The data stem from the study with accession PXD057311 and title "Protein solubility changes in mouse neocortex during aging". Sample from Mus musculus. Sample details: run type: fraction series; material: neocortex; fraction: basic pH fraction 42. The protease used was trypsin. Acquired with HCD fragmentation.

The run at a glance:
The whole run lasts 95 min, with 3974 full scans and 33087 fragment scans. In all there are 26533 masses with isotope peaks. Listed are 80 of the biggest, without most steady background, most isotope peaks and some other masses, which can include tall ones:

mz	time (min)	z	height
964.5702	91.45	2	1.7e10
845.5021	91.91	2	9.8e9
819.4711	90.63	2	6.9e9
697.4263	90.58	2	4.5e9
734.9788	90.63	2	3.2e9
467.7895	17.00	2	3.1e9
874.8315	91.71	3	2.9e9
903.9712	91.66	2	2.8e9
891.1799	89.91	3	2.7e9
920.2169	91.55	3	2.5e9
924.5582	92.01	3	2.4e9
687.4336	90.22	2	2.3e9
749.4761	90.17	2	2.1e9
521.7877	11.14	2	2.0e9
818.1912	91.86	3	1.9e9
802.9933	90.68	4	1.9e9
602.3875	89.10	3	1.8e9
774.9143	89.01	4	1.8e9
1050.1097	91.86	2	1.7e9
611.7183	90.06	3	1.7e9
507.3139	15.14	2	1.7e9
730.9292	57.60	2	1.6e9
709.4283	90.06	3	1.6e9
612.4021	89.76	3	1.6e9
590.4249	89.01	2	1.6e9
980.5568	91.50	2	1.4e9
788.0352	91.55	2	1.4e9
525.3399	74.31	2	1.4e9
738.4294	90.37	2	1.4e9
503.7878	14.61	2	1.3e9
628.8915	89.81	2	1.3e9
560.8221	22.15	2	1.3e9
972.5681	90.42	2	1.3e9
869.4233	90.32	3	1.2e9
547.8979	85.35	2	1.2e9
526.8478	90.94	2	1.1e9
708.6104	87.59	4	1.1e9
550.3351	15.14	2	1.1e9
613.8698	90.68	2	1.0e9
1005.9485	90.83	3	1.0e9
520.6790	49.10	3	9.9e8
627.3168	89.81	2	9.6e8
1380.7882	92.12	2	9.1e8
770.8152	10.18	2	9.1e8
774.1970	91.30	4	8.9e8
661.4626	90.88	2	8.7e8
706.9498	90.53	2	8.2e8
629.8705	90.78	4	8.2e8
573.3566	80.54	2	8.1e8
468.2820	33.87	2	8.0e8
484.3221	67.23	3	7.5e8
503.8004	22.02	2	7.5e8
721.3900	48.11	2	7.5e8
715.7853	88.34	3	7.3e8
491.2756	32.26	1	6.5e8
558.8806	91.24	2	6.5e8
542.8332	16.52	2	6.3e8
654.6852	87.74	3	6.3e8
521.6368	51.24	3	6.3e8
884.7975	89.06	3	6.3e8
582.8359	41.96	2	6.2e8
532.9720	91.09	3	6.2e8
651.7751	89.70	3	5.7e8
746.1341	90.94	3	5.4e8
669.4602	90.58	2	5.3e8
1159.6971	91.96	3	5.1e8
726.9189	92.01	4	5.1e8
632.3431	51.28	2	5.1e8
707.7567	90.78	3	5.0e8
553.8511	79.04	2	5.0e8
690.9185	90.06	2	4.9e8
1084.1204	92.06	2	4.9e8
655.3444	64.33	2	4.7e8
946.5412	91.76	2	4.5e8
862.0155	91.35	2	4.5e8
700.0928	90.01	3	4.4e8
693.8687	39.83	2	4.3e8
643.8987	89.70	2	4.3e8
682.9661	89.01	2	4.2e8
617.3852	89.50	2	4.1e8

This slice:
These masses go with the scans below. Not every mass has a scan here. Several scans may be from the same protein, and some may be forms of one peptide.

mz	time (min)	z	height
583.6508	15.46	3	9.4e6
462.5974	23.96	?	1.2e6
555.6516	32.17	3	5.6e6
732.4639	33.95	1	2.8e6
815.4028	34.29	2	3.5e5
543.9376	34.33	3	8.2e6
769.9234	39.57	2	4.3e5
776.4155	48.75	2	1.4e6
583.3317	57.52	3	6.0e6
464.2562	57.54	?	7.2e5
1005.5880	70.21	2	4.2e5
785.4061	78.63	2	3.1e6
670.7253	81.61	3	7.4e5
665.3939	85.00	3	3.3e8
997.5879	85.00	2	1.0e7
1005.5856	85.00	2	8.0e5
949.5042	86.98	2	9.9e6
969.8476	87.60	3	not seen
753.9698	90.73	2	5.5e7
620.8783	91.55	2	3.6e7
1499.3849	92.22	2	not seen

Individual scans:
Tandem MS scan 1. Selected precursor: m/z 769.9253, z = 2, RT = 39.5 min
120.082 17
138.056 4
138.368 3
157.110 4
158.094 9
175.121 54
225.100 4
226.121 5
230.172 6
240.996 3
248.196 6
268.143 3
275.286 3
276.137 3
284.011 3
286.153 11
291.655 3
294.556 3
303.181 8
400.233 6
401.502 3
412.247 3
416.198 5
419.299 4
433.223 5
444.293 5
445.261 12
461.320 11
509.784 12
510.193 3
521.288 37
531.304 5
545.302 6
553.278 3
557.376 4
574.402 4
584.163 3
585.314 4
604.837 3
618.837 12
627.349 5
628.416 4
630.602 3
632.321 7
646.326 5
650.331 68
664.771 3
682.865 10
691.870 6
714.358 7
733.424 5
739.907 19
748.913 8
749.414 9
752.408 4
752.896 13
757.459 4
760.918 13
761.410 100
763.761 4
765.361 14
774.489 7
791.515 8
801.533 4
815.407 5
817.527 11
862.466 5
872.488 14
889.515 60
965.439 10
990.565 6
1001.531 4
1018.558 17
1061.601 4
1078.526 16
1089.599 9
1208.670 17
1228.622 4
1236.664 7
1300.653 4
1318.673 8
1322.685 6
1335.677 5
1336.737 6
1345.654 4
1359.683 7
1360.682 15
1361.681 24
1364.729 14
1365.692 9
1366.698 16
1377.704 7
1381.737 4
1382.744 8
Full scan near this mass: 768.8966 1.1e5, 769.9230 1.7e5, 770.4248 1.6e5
Ions assigned:
m/z 175.121: y1 +R
m/z 303.181: y2 +Q
m/z 521.288: y4 +AF
m/z 650.331: y5 +E
m/z 765.361: y6 +D
m/z 965.439: y8 +AE
m/z 1078.526: y9 +L
m/z 461.320: b1 +(tmtpro)-R
m/z 574.402: b2 +L
m/z 774.489: b4 +AE
m/z 889.515: b5 +D
m/z 445.261: b5²⁺
m/z 1018.558: b6 +E
m/z 509.784: b6²⁺
m/z 1089.599: b7 +A
m/z 545.302: b7²⁺
m/z 1236.664: b8 +F
m/z 618.837: b8²⁺
m/z 1364.729: b9 +Q
m/z 682.865: b9²⁺
m/z 157.110: y1-H2O
m/z 158.094: y1-NH3
m/z 286.153: y2-NH3
m/z 433.223: y3-NH3
m/z 632.321: y5-H2O
m/z 557.376: b2-NH3
m/z 628.416: b3-NH3
m/z 757.459: b4-NH3
m/z 872.488: b5-NH3
m/z 1001.531: b6-NH3
m/z 990.565: a6
m/z 1061.601: a7
m/z 1208.670: a8
m/z 1336.737: a9
m/z 760.918: p-H2O²⁺
m/z 761.410: p-NH3²⁺
m/z 276.137: int(FQ)
m/z 120.082: F immonium
Top hit: (tmtpro)-RLAEDEAFQR
Match confidence: 99%
From: Plectin (Plec, Q9QXS1)

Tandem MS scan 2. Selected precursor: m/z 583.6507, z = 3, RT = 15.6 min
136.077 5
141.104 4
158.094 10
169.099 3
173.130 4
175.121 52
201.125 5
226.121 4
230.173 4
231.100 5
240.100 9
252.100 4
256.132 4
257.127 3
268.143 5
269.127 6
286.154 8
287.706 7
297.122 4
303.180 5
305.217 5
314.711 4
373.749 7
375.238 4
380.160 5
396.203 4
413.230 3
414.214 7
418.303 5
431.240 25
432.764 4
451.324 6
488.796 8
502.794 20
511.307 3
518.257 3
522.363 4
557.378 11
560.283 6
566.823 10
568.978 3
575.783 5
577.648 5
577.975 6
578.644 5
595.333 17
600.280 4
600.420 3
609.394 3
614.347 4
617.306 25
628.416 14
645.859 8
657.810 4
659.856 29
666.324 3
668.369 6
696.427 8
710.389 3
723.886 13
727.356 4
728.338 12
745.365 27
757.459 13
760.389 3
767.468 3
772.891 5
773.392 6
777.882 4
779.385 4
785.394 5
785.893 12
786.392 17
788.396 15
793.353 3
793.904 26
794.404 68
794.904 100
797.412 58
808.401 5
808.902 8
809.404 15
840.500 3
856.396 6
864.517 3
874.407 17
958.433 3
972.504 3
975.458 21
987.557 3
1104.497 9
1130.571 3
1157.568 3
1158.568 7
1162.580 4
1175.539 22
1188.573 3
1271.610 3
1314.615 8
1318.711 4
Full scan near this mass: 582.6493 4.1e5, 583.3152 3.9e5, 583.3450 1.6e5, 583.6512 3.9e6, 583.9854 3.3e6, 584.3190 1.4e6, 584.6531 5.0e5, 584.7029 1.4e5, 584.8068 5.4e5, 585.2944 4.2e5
Ions assigned:
m/z 175.121: y1 +R
m/z 303.180: y2 +Q
m/z 431.240: y3 +Q
m/z 560.283: y4 +E
m/z 617.306: y5 +G
m/z 745.365: y6 +Q
m/z 874.407: y7 +E
m/z 975.458: y8 +T
m/z 1104.497: y9 +E
m/z 1175.539: y10 +A
m/z 666.324: y11²⁺ +R
m/z 418.303: b1 +(tmtpro)-L
m/z 287.706: b2²⁺ +R
m/z 502.794: b6²⁺
m/z 566.823: b7²⁺ +Q
m/z 595.333: b8²⁺ +G
m/z 1318.711: b9 +E
m/z 659.856: b9²⁺
m/z 723.886: b10²⁺ +Q
m/z 158.094: y1-NH3
m/z 286.154: y2-NH3
m/z 413.230: y3-H2O
m/z 414.214: y3-NH3
m/z 600.280: y5-NH3
m/z 727.356: y6-H2O
m/z 728.338: y6-NH3
m/z 856.396: y7-H2O
m/z 958.433: y8-NH3
m/z 1314.615: y11-NH3
m/z 657.810: y11-NH3²⁺
m/z 557.378: b2-NH3
m/z 628.416: b3-NH3
m/z 314.711: b3-NH3²⁺
m/z 757.459: b4-NH3
m/z 987.557: b6-NH3
m/z 577.648: p-H2O³⁺
m/z 577.975: p-NH3³⁺
m/z 231.100: int(ET)
m/z 257.127: int(QQ)
m/z 305.217: tag ion
Top hit: (tmtpro)-LRAETEQGEQQR
Match confidence: 99%
From: Plectin (Plec, Q9QXS1)

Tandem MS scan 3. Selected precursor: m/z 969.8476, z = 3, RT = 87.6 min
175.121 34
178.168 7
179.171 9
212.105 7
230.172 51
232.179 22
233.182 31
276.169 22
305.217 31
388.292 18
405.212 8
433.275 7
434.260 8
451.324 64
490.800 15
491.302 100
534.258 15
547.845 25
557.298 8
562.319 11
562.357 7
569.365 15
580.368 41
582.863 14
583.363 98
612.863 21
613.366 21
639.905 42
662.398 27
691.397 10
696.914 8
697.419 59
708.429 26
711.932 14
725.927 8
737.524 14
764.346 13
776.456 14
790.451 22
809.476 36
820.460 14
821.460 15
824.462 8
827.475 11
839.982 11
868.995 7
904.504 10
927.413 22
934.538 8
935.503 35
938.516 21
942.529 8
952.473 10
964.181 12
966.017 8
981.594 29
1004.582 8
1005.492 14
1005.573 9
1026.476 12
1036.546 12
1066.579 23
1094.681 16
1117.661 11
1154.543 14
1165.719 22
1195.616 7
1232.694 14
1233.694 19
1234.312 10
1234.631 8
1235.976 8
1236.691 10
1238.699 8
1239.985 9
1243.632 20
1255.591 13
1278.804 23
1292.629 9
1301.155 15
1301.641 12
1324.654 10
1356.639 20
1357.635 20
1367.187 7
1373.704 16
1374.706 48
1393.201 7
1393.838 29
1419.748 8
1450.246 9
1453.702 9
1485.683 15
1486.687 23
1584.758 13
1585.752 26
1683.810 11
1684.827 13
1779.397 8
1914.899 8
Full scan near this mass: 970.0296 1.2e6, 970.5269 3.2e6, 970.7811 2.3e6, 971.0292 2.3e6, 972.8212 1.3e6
Ions assigned:
m/z 175.121: y1 +R
m/z 276.169: y2 +T
m/z 405.212: y3 +E
m/z 534.258: y4 +E
m/z 764.346: y6 +TE
m/z 927.413: y7 +Y
m/z 1026.476: y8 +V
m/z 1154.543: y9 +Q
m/z 1255.591: y10 +T
m/z 1356.639: y11 +T
m/z 1485.683: y12 +E
m/z 1584.758: y13 +V
m/z 1683.810: y14 +V
m/z 433.275: b2 +(tmtpro)-GA
m/z 562.319: b3 +E
m/z 612.863: b6²⁺ +K(tmtpro)TE
m/z 662.398: b7²⁺ +V
m/z 711.932: b8²⁺ +V
m/z 776.456: b9²⁺ +E
m/z 868.995: b11-NH3²⁺
m/z 964.181: p-NH3³⁺
m/z 305.217: tag ion
m/z 613.366: b6²⁺ 13C
m/z 1357.635: y11 13C
m/z 1486.687: y12 13C
m/z 1684.827: y14 13C
Top hit: (tmtpro)-GAEK(tmtpro)TEVVETTQVYTEEETR
Match confidence: 99%
From: Plectin (Plec, Q9QXS1)

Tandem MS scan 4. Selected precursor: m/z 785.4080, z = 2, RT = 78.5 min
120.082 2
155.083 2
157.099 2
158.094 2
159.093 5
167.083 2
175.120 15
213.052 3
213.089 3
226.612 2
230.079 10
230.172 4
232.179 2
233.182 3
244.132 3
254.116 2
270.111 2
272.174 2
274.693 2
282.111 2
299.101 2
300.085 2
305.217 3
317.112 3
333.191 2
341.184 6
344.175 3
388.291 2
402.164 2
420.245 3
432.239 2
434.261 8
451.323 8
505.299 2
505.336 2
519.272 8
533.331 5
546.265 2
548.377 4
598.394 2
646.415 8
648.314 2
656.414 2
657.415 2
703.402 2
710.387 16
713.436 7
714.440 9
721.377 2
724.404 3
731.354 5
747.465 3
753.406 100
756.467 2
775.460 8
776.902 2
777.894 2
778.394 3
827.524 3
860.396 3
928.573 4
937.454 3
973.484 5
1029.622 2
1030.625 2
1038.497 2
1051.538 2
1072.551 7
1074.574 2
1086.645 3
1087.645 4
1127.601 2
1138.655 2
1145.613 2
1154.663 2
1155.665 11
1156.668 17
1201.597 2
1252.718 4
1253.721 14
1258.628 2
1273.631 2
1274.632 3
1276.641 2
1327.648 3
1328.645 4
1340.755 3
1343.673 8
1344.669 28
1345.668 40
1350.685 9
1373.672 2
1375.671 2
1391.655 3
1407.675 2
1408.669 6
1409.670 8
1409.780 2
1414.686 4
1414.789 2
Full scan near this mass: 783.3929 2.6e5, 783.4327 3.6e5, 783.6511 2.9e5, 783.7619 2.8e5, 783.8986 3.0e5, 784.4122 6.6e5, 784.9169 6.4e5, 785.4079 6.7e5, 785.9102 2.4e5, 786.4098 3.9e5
Ions assigned:
m/z 175.120: y1 +R
m/z 432.239: y3 +AW
m/z 519.272: y4 +S
m/z 648.314: y5 +E
m/z 434.261: b1 +(tmtpro)-E
m/z 533.331: b2 +V
m/z 646.415: b3 +L
m/z 775.460: b4 +E
m/z 1051.538: b6 +M(ox)E
m/z 158.094: y1-NH3
m/z 344.175: y2-NH3
m/z 731.354: y6-CH4SO
m/z 860.396: y7-CH4SO
m/z 973.484: y8-CH4SO
m/z 1072.551: y9-CH4SO
m/z 1074.574: b7-CH4SO
m/z 1145.613: b8-CH4SO
m/z 505.336: a2
m/z 747.465: a4
m/z 753.406: p-CH4SO²⁺
m/z 159.093: W immonium
m/z 305.217: tag ion
Top hit: (tmtpro)-EVLEM(ox)ESAWR
Match confidence: 90%
From: Plectin (Plec, Q9QXS1)

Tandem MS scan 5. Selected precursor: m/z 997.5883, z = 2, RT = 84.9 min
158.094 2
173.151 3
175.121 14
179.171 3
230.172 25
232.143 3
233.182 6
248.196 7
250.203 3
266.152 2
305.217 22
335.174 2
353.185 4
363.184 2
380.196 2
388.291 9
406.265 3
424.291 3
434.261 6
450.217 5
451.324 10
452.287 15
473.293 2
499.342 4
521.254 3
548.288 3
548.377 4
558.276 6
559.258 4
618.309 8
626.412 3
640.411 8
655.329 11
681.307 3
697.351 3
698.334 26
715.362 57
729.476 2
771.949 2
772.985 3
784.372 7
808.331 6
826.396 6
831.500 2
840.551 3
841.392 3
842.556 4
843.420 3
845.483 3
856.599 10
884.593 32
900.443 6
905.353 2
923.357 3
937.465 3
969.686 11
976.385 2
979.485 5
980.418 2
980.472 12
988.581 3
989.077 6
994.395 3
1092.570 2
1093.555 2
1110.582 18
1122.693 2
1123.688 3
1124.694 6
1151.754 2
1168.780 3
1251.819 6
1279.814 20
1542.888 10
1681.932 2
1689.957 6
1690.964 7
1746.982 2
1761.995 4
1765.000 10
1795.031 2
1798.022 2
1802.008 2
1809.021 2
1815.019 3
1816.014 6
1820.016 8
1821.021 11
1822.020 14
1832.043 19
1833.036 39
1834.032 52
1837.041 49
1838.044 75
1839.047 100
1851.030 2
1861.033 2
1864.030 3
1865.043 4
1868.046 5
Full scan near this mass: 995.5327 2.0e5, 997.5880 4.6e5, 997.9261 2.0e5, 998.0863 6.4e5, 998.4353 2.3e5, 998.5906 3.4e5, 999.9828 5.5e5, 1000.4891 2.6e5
Ions assigned:
m/z 175.121: y1 +R
m/z 232.143: y2 +G
m/z 363.184: y3 +M
m/z 450.217: y4 +S
m/z 521.254: y5 +A
m/z 618.309: y6 +P
m/z 715.362: y7 +P
m/z 843.420: y8 +Q
m/z 900.443: y9 +G
m/z 1110.582: y11 +LP
m/z 1542.888: y12 +K(tmtpro)
m/z 771.949: y12²⁺
m/z 452.287: b1 +(tmtpro)-F
m/z 884.593: b2 +K(tmtpro)
m/z 1151.754: b5 +LPG
m/z 1279.814: b6 +Q
m/z 640.411: b6²⁺
m/z 772.985: b9²⁺ +PPA
m/z 158.094: y1-NH3
m/z 697.351: y7-H2O
m/z 698.334: y7-NH3
m/z 826.396: y8-NH3
m/z 979.485: y10-H2O
m/z 980.472: y10-NH3
m/z 1092.570: y11-H2O
m/z 1093.555: y11-NH3
m/z 424.291: a1
m/z 856.599: a2
m/z 969.686: a3
m/z 1251.819: a6
m/z 988.581: p-H2O²⁺
m/z 989.077: p-NH3²⁺
m/z 266.152: int(PPA)
m/z 353.185: int(PPAS)
m/z 380.196: int(PGQP)
m/z 548.288: int(PGQPPA)
m/z 305.217: tag ion
Top hit: (tmtpro)-FK(tmtpro)LPGQPPASMGR
Match confidence: 99%
From: Rab GDP dissociation inhibitor beta (Gdi2, Q61598)

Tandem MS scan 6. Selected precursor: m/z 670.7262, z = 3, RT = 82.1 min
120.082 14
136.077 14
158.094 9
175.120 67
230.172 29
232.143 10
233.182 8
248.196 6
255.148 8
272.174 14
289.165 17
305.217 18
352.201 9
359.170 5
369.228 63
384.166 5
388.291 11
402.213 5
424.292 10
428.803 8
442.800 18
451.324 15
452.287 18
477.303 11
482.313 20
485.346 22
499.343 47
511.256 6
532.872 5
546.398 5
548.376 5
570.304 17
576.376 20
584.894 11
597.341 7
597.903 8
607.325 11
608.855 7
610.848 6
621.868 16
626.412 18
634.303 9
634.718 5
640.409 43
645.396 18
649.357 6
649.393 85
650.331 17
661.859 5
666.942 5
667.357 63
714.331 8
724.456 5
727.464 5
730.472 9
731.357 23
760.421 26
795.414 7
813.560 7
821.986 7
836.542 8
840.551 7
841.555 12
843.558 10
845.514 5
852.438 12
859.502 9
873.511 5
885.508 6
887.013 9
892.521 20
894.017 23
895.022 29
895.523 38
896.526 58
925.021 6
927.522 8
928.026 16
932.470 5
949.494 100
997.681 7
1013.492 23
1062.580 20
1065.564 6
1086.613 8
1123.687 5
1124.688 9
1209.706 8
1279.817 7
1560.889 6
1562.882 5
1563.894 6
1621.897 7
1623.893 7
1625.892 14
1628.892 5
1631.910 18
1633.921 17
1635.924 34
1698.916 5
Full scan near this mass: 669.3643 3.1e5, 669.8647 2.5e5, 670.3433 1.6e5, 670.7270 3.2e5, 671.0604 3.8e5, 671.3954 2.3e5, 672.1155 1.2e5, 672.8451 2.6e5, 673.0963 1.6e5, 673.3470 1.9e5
Relative to scan 5, this peptide measures about 15.99 Da heavier. Shared peaks include scan 5's b1, b6, b6²⁺, y1 and y2. Shifted by that mass: scan 5's y6 to 634.303, y7 to 731.357.
Ions assigned:
m/z 175.120: y1 +R
m/z 232.143: y2 +G
m/z 634.303: y6
m/z 731.357: y7 +P
m/z 1013.492: y10 +PGQ
m/z 452.287: b1 +(tmtpro)-F
m/z 442.800: b2²⁺ +K(tmtpro)
m/z 997.681: b3 +L
m/z 499.343: b3²⁺
m/z 576.376: b5²⁺ +PG
m/z 1279.817: b6 +Q
m/z 640.409: b6²⁺
m/z 158.094: y1-NH3
m/z 402.213: y4-CH4SO
m/z 570.304: y6-CH4SO
m/z 667.357: y7-CH4SO
m/z 714.331: y7-NH3
m/z 795.414: y8-CH4SO
m/z 852.438: y9-CH4SO
m/z 949.494: y10-CH4SO
m/z 1062.580: y11-CH4SO
m/z 424.292: a1
m/z 649.393: p-CH4SO³⁺
m/z 120.082: F immonium
m/z 305.217: tag ion
Top hit: (tmtpro)-FK(tmtpro)LPGQPPASM(ox)GR
Match confidence: 99%
From: Rab GDP dissociation inhibitor beta (Gdi2, Q61598)

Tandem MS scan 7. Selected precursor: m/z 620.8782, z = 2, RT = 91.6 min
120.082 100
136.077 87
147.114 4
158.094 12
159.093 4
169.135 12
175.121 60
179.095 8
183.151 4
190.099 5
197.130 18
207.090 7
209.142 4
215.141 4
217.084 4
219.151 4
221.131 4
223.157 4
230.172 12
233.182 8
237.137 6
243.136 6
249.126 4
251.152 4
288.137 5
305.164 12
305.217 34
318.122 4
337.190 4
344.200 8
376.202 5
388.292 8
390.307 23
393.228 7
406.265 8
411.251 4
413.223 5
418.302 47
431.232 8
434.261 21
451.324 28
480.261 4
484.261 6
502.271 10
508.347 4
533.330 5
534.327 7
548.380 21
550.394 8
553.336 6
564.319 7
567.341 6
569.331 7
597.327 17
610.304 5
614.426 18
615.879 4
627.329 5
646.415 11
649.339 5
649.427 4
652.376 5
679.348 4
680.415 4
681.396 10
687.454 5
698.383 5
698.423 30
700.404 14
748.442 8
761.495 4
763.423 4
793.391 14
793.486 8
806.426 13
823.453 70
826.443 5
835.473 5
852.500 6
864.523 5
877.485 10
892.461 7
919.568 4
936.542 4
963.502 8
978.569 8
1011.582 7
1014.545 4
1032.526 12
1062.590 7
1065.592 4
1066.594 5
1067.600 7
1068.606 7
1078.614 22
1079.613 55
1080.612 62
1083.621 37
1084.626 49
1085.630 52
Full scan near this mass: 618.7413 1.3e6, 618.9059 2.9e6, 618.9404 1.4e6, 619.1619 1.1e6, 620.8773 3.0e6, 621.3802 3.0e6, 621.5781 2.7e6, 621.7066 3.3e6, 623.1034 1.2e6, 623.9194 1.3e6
Ions assigned:
m/z 175.121: y1 +R
m/z 393.228: y3 +AF
m/z 480.261: y4 +S
m/z 627.329: y5 +F
m/z 823.453: y7 +PV
m/z 418.302: b1 +(tmtpro)-I
m/z 614.426: b3 +PV
m/z 761.495: b4 +F
m/z 919.568: b6 +SA
m/z 158.094: y1-NH3
m/z 305.164: y2-NH3
m/z 376.202: y3-NH3
m/z 610.304: y5-NH3
m/z 806.426: y7-NH3
m/z 390.307: a1
m/z 344.200: int(PVF)
m/z 431.232: int(PVFS)
m/z 502.271: int(PVFSA)
m/z 649.339: int(PVFSAF)
m/z 120.082: F immonium
m/z 305.217: tag ion
Top hit: (tmtpro)-IPVFSAFR
Match confidence: 99%
From: Endonuclease domain-containing 1 protein (Endod1, Q8C522)
Further peaks fit a co-eluting peptide: (tmtpro)-LDLFANVVHVK(tmtpro) (3+), giving y1 451.324, b2 533.330, y2 550.394, b3 646.415, y3 687.454, b4 793.486, b5 864.523, b6 978.569

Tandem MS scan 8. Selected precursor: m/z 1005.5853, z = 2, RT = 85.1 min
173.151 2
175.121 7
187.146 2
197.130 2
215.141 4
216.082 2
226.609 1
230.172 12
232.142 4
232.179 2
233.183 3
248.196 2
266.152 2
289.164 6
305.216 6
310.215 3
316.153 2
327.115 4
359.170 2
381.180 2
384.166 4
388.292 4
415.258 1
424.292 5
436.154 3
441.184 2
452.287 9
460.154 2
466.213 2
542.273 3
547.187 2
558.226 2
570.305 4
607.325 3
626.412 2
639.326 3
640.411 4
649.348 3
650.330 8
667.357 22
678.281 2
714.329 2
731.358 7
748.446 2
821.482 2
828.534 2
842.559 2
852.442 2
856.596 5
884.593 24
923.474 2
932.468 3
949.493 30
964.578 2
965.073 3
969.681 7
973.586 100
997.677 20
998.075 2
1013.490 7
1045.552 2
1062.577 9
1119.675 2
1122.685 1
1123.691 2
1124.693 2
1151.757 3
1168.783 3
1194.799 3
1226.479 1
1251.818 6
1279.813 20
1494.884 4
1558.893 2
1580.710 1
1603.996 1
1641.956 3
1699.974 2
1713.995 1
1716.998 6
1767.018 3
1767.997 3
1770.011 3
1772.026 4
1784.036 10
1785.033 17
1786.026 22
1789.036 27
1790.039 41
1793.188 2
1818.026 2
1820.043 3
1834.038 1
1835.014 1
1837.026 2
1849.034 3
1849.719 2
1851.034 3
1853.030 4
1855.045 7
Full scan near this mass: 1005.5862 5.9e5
The same neutral mass as scan 6, in a different charge state, but 3 min later. The peaks in common include that scan's b1, b3, b6, b6²⁺, y1, y2, y7 and y10.
Ions assigned:
m/z 175.121: y1 +R
m/z 232.142: y2 +G
m/z 466.213: y4 +SM(ox)
m/z 731.358: y7 +PPA
m/z 1013.490: y10 +PGQ
m/z 1558.893: y12 +K(tmtpro)L
m/z 452.287: b1 +(tmtpro)-F
m/z 884.593: b2 +K(tmtpro)
m/z 997.677: b3 +L
m/z 1151.757: b5 +PG
m/z 1279.813: b6 +Q
m/z 640.411: b6²⁺
m/z 570.305: y6-CH4SO
m/z 667.357: y7-CH4SO
m/z 714.329: y7-NH3
m/z 852.442: y9-CH4SO
m/z 949.493: y10-CH4SO
m/z 1062.577: y11-CH4SO
m/z 1494.884: y12-CH4SO
m/z 1818.026: b12-H2O
m/z 424.292: a1
m/z 856.596: a2
m/z 969.681: a3
m/z 1251.818: a6
m/z 973.586: p-CH4SO²⁺
m/z 266.152: int(PPA)
m/z 305.216: tag ion
Top hit: (tmtpro)-FK(tmtpro)LPGQPPASM(ox)GR
Match confidence: 99%
From: Rab GDP dissociation inhibitor beta (Gdi2, Q61598)

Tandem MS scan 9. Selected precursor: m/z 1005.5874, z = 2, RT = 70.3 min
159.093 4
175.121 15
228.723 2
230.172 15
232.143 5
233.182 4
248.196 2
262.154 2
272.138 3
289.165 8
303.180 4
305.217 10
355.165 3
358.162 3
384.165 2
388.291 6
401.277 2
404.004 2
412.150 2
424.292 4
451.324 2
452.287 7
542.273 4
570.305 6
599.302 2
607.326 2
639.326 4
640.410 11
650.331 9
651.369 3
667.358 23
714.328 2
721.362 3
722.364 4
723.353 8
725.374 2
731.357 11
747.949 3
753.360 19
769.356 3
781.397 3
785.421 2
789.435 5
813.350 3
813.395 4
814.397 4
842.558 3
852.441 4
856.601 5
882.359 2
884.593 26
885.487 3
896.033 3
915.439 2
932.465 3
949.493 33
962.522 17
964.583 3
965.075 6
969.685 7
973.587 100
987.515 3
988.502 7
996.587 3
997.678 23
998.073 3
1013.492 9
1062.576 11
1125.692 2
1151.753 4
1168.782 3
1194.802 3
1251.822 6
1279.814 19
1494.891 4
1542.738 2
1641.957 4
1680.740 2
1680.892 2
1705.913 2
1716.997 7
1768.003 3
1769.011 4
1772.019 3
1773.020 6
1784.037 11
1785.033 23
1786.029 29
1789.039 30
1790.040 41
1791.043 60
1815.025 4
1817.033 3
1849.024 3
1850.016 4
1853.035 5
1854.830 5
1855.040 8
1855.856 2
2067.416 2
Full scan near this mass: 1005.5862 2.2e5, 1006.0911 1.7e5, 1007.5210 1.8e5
The same neutral mass as scan 6, in a different charge state, but 12 min earlier. The peaks in common include that scan's b1, b3, b6, b6²⁺, y1, y2, y7 and y10.
Ions assigned:
m/z 175.121: y1 +R
m/z 232.143: y2 +G
m/z 731.357: y7
m/z 1013.492: y10 +PGQ
m/z 452.287: b1 +(tmtpro)-F
m/z 884.593: b2 +K(tmtpro)
m/z 997.678: b3 +L
m/z 1151.753: b5 +PG
m/z 1279.814: b6 +Q
m/z 640.410: b6²⁺
m/z 570.305: y6-CH4SO
m/z 667.358: y7-CH4SO
m/z 714.328: y7-NH3
m/z 852.441: y9-CH4SO
m/z 949.493: y10-CH4SO
m/z 1062.576: y11-CH4SO
m/z 1494.891: y12-CH4SO
m/z 424.292: a1
m/z 856.601: a2
m/z 969.685: a3
m/z 1251.822: a6
m/z 973.587: p-CH4SO²⁺
m/z 996.587: p-H2O²⁺
m/z 305.217: tag ion
Top hit: (tmtpro)-FK(tmtpro)LPGQPPASM(ox)GR
Match confidence: 99%
From: Rab GDP dissociation inhibitor beta (Gdi2, Q61598)

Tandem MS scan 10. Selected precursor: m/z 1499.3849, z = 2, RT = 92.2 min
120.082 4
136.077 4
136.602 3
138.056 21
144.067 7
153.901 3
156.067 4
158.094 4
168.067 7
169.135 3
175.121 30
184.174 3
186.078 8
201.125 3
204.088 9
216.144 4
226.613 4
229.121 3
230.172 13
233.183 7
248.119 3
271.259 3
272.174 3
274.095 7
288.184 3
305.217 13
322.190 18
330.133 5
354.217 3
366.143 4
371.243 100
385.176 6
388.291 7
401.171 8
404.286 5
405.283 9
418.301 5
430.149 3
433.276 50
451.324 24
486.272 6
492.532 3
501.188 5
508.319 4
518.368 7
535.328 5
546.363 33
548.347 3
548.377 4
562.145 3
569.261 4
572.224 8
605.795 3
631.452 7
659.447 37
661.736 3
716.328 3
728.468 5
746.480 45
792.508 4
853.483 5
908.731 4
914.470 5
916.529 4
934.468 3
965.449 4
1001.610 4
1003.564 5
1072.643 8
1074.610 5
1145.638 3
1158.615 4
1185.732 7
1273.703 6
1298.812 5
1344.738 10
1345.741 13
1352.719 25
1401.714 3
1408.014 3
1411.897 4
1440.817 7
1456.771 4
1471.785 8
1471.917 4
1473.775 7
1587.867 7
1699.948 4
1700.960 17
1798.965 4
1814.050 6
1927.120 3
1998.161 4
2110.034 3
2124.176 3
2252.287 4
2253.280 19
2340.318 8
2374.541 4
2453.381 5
Ions assigned:
m/z 175.121: y1 +R
m/z 371.243: y3 +PV
m/z 486.272: y4 +D
m/z 916.529: y8
m/z 1003.564: y9 +S
m/z 1074.610: y10 +A
m/z 1145.638: y11 +A
m/z 1273.703: y12 +Q
m/z 1344.738: y13 +A
m/z 1473.775: y14 +E
m/z 1699.948: y16 +LL
m/z 2252.287: y22
m/z 433.276: b1 +(tmtpro)-Q
m/z 546.363: b2 +L
m/z 659.447: b3 +L
m/z 746.480: b4 +S
m/z 1001.610: b7 +PGT
m/z 1072.643: b8 +A
m/z 1185.732: b9 +L
m/z 1298.812: b10 +I
m/z 1411.897: b11 +L
m/z 158.094: y1-NH3
m/z 354.217: y3-NH3
m/z 728.468: b4-H2O
m/z 405.283: a1
m/z 518.368: a2
m/z 631.452: a3
m/z 201.125: int(LS)
m/z 229.121: int(LD)
m/z 120.082: F immonium
m/z 305.217: tag ion
m/z 1345.741: y13 13C
Top hit: (tmtpro)-QLLSPGTALILLEAQAASGFLLDPVR
Match confidence: 99%
From: Plectin (Plec, Q9QXS1)

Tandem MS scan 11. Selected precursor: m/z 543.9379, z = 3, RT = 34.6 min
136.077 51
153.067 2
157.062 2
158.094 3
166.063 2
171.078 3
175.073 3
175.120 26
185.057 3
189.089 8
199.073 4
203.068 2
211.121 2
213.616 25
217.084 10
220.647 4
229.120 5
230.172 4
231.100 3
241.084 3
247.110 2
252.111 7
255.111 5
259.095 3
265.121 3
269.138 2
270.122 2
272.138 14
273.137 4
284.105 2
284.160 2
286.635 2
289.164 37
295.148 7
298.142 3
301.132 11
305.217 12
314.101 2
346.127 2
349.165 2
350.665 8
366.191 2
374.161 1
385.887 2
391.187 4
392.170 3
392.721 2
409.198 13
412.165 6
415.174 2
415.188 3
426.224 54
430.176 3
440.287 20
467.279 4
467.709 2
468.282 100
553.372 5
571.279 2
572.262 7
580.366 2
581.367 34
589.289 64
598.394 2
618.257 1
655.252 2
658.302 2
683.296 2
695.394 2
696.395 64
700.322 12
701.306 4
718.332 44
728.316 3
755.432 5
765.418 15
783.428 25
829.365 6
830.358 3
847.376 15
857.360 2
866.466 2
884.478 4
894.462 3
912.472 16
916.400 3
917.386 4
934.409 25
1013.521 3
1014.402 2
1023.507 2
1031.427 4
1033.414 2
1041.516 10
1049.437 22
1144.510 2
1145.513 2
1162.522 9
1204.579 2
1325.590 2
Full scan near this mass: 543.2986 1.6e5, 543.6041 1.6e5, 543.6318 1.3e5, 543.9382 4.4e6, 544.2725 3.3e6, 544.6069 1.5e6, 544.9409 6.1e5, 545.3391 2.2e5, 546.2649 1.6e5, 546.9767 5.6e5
Ions assigned:
m/z 175.120: y1 +R
m/z 289.164: y2 +N
m/z 426.224: y3 +H
m/z 213.616: y3²⁺
m/z 589.289: y4 +Y
m/z 295.148: y4²⁺
m/z 718.332: y5 +E
m/z 847.376: y6 +E
m/z 934.409: y7 +S
m/z 467.709: y7²⁺
m/z 1049.437: y8 +D
m/z 1162.522: y9 +L
m/z 468.282: b1 +(tmtpro)-Y
m/z 581.367: b2 +L
m/z 696.395: b3 +D
m/z 783.428: b4 +S
m/z 912.472: b5 +E
m/z 1041.516: b6 +E
m/z 1204.579: b7 +Y
m/z 158.094: y1-NH3
m/z 272.138: y2-NH3
m/z 409.198: y3-NH3
m/z 571.279: y4-H2O
m/z 572.262: y4-NH3
m/z 286.635: y4-NH3²⁺
m/z 700.322: y5-H2O
m/z 701.306: y5-NH3
m/z 350.665: y5-H2O²⁺
m/z 829.365: y6-H2O
m/z 415.188: y6-H2O²⁺
m/z 916.400: y7-H2O
m/z 917.386: y7-NH3
m/z 1031.427: y8-H2O
m/z 1144.510: y9-H2O
m/z 765.418: b4-H2O
m/z 894.462: b5-H2O
m/z 1023.507: b6-H2O
m/z 440.287: a1
m/z 553.372: a2
m/z 755.432: a4
m/z 884.478: a5
m/z 1013.521: a6
m/z 175.073: int(DS-CO)
m/z 185.057: int(DS-H2O)
m/z 189.089: int(SE-CO)
m/z 199.073: int(SE-H2O)
m/z 203.068: int(DS)
m/z 217.084: int(SE)
m/z 229.120: int(LD)
m/z 231.100: int(EE-CO)
m/z 241.084: int(EE-H2O)
m/z 252.111: int(HN)
m/z 259.095: int(EE)
m/z 273.137: int(YH-CO)
m/z 301.132: int(YH)
m/z 346.127: int(SEE)
m/z 412.165: int(EYH-H2O)
m/z 415.174: int(YHN)
m/z 430.176: int(EYH)
m/z 136.077: Y immonium
m/z 305.217: tag ion
Top hit: (tmtpro)-YLDSEEYHNR
Match confidence: 99%
From: Small ribosomal subunit protein mS40 (Mrps18b, Q99N84)

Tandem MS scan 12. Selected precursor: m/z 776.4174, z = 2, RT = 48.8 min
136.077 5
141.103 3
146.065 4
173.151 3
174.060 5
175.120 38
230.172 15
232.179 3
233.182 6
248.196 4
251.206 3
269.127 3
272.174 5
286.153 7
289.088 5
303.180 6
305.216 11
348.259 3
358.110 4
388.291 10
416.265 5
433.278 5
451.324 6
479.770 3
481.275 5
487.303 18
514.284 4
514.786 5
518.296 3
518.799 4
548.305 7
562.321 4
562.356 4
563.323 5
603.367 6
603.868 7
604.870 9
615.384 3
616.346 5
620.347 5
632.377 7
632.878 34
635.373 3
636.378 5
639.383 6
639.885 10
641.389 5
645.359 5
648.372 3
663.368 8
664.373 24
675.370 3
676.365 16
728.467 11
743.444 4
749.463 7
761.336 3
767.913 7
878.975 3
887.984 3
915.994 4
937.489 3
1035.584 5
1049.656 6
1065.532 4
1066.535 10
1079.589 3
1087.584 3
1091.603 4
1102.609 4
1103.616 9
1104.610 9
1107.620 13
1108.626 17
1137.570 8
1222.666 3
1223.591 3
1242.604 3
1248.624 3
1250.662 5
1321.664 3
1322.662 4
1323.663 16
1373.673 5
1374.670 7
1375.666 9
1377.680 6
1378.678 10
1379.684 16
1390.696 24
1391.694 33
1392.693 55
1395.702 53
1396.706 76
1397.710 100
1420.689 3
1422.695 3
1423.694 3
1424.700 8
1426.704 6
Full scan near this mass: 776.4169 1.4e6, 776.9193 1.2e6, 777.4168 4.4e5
Ions assigned:
m/z 175.120: y1 +R
m/z 303.180: y2 +Q
m/z 416.265: y3 +L
m/z 487.303: y4 +A
m/z 616.346: y5 +E
m/z 632.377: y8²⁺ +SQK(tmtpro)
m/z 174.060: b1 +(ac)-M
m/z 289.088: b2 +D
m/z 1065.532: b6
m/z 286.153: y2-NH3
m/z 358.110: b3-H2O
m/z 146.065: a1
m/z 305.216: tag ion
Top hit: (ac)-MDSQK(tmtpro)EALQR
Match confidence: 90%
From: FSD1-like protein (Fsd1l, Q8BYN5)

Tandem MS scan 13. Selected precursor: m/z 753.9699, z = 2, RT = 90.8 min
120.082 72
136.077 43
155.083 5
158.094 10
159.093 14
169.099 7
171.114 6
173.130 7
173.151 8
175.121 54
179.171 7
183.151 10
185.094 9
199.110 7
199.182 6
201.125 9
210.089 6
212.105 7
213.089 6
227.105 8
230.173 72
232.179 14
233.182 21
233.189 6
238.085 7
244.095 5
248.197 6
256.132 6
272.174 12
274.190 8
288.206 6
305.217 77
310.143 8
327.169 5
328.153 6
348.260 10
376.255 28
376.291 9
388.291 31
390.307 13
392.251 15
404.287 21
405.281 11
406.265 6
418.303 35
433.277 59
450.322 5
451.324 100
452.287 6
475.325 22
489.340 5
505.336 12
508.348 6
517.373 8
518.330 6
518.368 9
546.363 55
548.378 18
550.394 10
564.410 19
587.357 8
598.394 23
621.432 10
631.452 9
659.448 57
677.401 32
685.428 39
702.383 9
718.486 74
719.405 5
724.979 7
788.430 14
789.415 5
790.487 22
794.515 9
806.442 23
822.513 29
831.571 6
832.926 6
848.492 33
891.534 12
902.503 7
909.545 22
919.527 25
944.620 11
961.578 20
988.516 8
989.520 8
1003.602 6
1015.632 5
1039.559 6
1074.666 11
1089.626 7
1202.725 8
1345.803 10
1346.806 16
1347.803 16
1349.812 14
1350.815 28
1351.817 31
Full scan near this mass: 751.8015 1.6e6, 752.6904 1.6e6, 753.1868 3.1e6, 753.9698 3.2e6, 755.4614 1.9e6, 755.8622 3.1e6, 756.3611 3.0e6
Ions assigned:
m/z 451.324: y1 +K(tmtpro)
m/z 598.394: y2 +F
m/z 685.428: y3 +S
m/z 848.492: y4 +Y
m/z 961.578: y5 +L
m/z 1074.666: y6 +L
m/z 433.277: b1 +(tmtpro)-Q
m/z 546.363: b2 +L
m/z 659.448: b3 +L
m/z 822.513: b4 +Y
m/z 909.545: b5 +S
m/z 891.534: b5-H2O
m/z 405.281: a1
m/z 518.368: a2
m/z 631.452: a3
m/z 794.515: a4
m/z 120.082: F immonium
m/z 136.077: Y immonium
m/z 305.217: tag ion
Top hit: (tmtpro)-QLLYSFK(tmtpro)
Match confidence: 99%
From: FSD1-like protein (Fsd1l, Q8BYN5)

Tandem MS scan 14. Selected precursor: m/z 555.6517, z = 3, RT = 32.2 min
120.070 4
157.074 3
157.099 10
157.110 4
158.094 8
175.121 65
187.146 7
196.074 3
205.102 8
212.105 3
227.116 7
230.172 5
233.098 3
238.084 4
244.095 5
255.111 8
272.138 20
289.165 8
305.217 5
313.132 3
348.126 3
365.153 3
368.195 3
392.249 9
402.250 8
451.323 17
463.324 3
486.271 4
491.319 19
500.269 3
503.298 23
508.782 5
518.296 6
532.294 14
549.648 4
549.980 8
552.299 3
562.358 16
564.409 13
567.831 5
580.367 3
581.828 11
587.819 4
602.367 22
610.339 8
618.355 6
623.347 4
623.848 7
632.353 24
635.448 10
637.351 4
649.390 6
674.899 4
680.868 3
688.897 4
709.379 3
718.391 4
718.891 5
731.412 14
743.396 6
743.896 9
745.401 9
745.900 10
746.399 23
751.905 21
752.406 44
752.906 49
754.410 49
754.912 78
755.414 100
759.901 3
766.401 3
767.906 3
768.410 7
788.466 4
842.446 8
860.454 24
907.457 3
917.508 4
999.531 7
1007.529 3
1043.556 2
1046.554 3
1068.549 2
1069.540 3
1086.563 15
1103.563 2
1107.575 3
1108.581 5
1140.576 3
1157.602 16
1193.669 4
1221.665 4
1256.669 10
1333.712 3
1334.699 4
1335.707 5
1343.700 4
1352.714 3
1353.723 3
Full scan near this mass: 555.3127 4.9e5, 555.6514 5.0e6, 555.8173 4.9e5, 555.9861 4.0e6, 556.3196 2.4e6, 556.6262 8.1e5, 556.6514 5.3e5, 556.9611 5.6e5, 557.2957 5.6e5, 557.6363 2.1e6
Ions assigned:
m/z 175.121: y1 +R
m/z 289.165: y2 +N
m/z 402.250: y3 +I
m/z 503.298: y4 +T
m/z 602.367: y5 +V
m/z 731.412: y6 +E
m/z 860.454: y7 +E
m/z 508.782: y8²⁺ +R
m/z 552.299: y9²⁺ +S
m/z 587.819: y10²⁺ +A
m/z 637.351: y11²⁺ +V
m/z 392.249: b1 +(tmtpro)-S
m/z 491.319: b2 +V
m/z 562.358: b3 +A
m/z 649.390: b4 +S
m/z 532.294: b7²⁺ +REE
m/z 581.828: b8²⁺ +V
m/z 632.353: b9²⁺ +T
m/z 688.897: b10²⁺ +I
m/z 157.110: y1-H2O
m/z 158.094: y1-NH3
m/z 272.138: y2-NH3
m/z 486.271: y4-NH3
m/z 842.446: y7-H2O
m/z 999.531: y8-NH3
m/z 500.269: y8-NH3²⁺
m/z 1086.563: y9-NH3
m/z 1157.602: y10-NH3
m/z 1256.669: y11-NH3
m/z 788.466: b5-NH3
m/z 917.508: b6-NH3
m/z 1046.554: b7-NH3
m/z 623.347: b9-H2O²⁺
m/z 463.324: a2
m/z 549.648: p-H2O³⁺
m/z 549.980: p-NH3³⁺
m/z 305.217: tag ion
Top hit: (tmtpro)-SVASREEVTINR
Match confidence: 99%
From: Histidine--tRNA ligase, mitochondrial (Hars2, Q99KK9)

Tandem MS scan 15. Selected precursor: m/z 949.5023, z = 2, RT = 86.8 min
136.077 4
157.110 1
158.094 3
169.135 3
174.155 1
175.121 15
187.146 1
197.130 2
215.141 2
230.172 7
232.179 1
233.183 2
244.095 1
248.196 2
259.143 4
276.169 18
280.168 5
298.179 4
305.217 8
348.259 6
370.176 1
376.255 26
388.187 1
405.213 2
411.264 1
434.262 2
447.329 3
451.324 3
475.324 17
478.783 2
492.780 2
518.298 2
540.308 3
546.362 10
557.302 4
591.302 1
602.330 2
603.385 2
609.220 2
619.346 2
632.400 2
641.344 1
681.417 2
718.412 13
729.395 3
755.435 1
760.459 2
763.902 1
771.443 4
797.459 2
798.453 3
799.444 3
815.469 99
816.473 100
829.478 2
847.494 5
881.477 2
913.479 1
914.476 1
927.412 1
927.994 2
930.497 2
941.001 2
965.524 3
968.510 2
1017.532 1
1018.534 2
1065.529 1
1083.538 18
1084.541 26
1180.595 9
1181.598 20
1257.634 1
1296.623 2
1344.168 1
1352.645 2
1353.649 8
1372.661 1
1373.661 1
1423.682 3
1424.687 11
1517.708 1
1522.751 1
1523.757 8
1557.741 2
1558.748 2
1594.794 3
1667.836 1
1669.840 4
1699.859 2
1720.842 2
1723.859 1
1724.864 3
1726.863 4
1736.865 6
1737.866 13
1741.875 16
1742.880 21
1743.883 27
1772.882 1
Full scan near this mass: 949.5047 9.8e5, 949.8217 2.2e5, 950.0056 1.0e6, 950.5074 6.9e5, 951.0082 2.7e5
Ions assigned:
m/z 175.121: y1 +R
m/z 276.169: y2 +T
m/z 405.213: y3 +E
m/z 518.298: y4 +L
m/z 619.346: y5 +T
m/z 815.469: y7 +PV
m/z 930.497: y8 +D
m/z 1017.532: y9 +S
m/z 1352.645: y12 +GDY
m/z 1423.682: y13 +A
m/z 1522.751: y14 +V
m/z 376.255: b1 +(tmtpro)-A
m/z 475.324: b2 +V
m/z 546.362: b3 +A
m/z 603.385: b4 +G
m/z 718.412: b5 +D
m/z 881.477: b6 +Y
m/z 968.510: b7 +S
m/z 1083.538: b8 +D
m/z 1180.595: b9 +P
m/z 157.110: y1-H2O
m/z 158.094: y1-NH3
m/z 259.143: y2-NH3
m/z 388.187: y3-NH3
m/z 797.459: y7-H2O
m/z 913.479: y8-NH3
m/z 1065.529: b8-H2O
m/z 348.259: a1
m/z 447.329: a2
m/z 169.135: int(PV-CO)
m/z 187.146: int(TL-CO)
m/z 197.130: int(PV)
m/z 215.141: int(TL)
m/z 244.095: int(AGD)
m/z 280.168: int(PVT-H2O)
m/z 298.179: int(PVT)
m/z 411.264: int(PVTL)
m/z 540.308: int(PVTLE)
m/z 136.077: Y immonium
m/z 305.217: tag ion
m/z 816.473: y7 13C
Top hit: (tmtpro)-AVAGDYSDPVTLETR
Match confidence: 99%
From: FSD1-like protein (Fsd1l, Q8BYN5)

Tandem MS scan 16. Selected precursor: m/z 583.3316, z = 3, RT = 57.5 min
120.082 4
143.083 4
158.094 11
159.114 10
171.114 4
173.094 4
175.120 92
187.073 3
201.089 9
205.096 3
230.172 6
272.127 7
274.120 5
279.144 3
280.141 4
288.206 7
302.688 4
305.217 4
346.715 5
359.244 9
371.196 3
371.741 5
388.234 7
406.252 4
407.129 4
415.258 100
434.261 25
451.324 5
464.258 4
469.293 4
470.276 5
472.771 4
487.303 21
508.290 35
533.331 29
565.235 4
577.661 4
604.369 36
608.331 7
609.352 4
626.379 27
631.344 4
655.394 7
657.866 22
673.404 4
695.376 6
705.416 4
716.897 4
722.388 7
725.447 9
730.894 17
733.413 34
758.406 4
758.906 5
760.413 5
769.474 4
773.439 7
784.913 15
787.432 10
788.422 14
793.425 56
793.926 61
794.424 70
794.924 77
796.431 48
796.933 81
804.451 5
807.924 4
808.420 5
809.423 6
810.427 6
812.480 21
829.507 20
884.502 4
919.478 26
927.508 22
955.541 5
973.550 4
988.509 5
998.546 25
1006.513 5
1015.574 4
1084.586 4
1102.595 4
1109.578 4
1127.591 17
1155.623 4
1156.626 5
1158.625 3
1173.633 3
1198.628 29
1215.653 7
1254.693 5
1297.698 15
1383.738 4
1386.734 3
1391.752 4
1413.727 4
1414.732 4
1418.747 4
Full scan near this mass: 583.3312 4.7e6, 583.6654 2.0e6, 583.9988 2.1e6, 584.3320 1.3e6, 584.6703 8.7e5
Ions assigned:
m/z 175.120: y1 +R
m/z 288.206: y2 +L
m/z 359.244: y3 +A
m/z 487.303: y4 +Q
m/z 371.741: y6²⁺ +VR
m/z 829.507: y7 +S
m/z 415.258: y7²⁺
m/z 472.771: y8²⁺ +D
m/z 1015.574: y9 +A
m/z 508.290: y9²⁺
m/z 1215.653: y11 +AE
m/z 608.331: y11²⁺
m/z 657.866: y12²⁺ +V
m/z 434.261: b1 +(tmtpro)-E
m/z 533.331: b2 +V
m/z 604.369: b3 +A
m/z 733.413: b4 +E
m/z 804.451: b5 +A
m/z 919.478: b6 +D
m/z 1006.513: b7 +S
m/z 631.344: b9²⁺ +VR
m/z 695.376: b10²⁺ +Q
m/z 730.894: b11²⁺ +A
m/z 787.432: b12²⁺ +L
m/z 158.094: y1-NH3
m/z 469.293: y4-H2O
m/z 470.276: y4-NH3
m/z 626.379: y5-NH3
m/z 725.447: y6-NH3
m/z 812.480: y7-NH3
m/z 406.252: y7-H2O²⁺
m/z 927.508: y8-NH3
m/z 464.258: y8-NH3²⁺
m/z 998.546: y9-NH3
m/z 1127.591: y10-NH3
m/z 1198.628: y11-NH3
m/z 1297.698: y12-NH3
m/z 988.509: b7-H2O
m/z 705.416: a4
m/z 577.661: p-NH3³⁺
m/z 171.114: int(VA)
m/z 173.094: int(AE-CO)
m/z 187.073: int(AD)
m/z 201.089: int(AE)
m/z 272.127: int(AEA)
m/z 371.196: int(VAEA)
m/z 305.217: tag ion
Top hit: (tmtpro)-EVAEADSVRQALR
Match confidence: 99%
From: Plectin (Plec, Q9QXS1)

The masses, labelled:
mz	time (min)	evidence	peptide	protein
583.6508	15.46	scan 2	(tmtpro)-LRAETEQGEQQR	Plec
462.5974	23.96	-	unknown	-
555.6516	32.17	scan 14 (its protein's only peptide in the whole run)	(tmtpro)-SVASREEVTINR	Hars2 (rests on one peptide)
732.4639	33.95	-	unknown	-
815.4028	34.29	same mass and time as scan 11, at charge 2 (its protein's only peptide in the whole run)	(tmtpro)-YLDSEEYHNR	Mrps18b (rests on one peptide)
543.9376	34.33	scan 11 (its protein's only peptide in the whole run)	(tmtpro)-YLDSEEYHNR	Mrps18b (rests on one peptide)
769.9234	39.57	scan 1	(tmtpro)-RLAEDEAFQR	Plec
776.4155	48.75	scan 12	(ac)-MDSQK(tmtpro)EALQR	Fsd1l
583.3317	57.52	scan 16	(tmtpro)-EVAEADSVRQALR	Plec
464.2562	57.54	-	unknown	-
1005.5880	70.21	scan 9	(tmtpro)-FK(tmtpro)LPGQPPASM(ox)GR	Gdi2
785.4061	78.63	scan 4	(tmtpro)-EVLEM(ox)ESAWR	Plec
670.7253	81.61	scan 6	(tmtpro)-FK(tmtpro)LPGQPPASM(ox)GR	Gdi2
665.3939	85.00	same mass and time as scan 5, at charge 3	(tmtpro)-FK(tmtpro)LPGQPPASMGR	Gdi2
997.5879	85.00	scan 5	(tmtpro)-FK(tmtpro)LPGQPPASMGR	Gdi2
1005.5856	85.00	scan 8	(tmtpro)-FK(tmtpro)LPGQPPASM(ox)GR	Gdi2
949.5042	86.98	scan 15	(tmtpro)-AVAGDYSDPVTLETR	Fsd1l
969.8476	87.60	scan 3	(tmtpro)-GAEK(tmtpro)TEVVETTQVYTEEETR	Plec
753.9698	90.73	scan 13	(tmtpro)-QLLYSFK(tmtpro)	Fsd1l
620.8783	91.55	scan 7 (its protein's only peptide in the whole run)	(tmtpro)-IPVFSAFR	Endod1 (rests on one peptide)
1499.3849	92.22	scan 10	(tmtpro)-QLLSPGTALILLEAQAASGFLLDPVR	Plec

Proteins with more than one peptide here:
- Scans 1, 2, 3, 4, 10 and 16: 6 peptides of Plectin (Plec, Q9QXS1). These scans cover residues 1863-1874, 2013-2022, 2863-2888, 3153-3165, 3689-3708 and 3819-3828 of its 4691 residues.
- Scans 12, 13 and 15: 3 peptides of FSD1-like protein (Fsd1l, Q8BYN5). These scans cover residues 1-10, 252-266 and 449-455 of its 507 residues.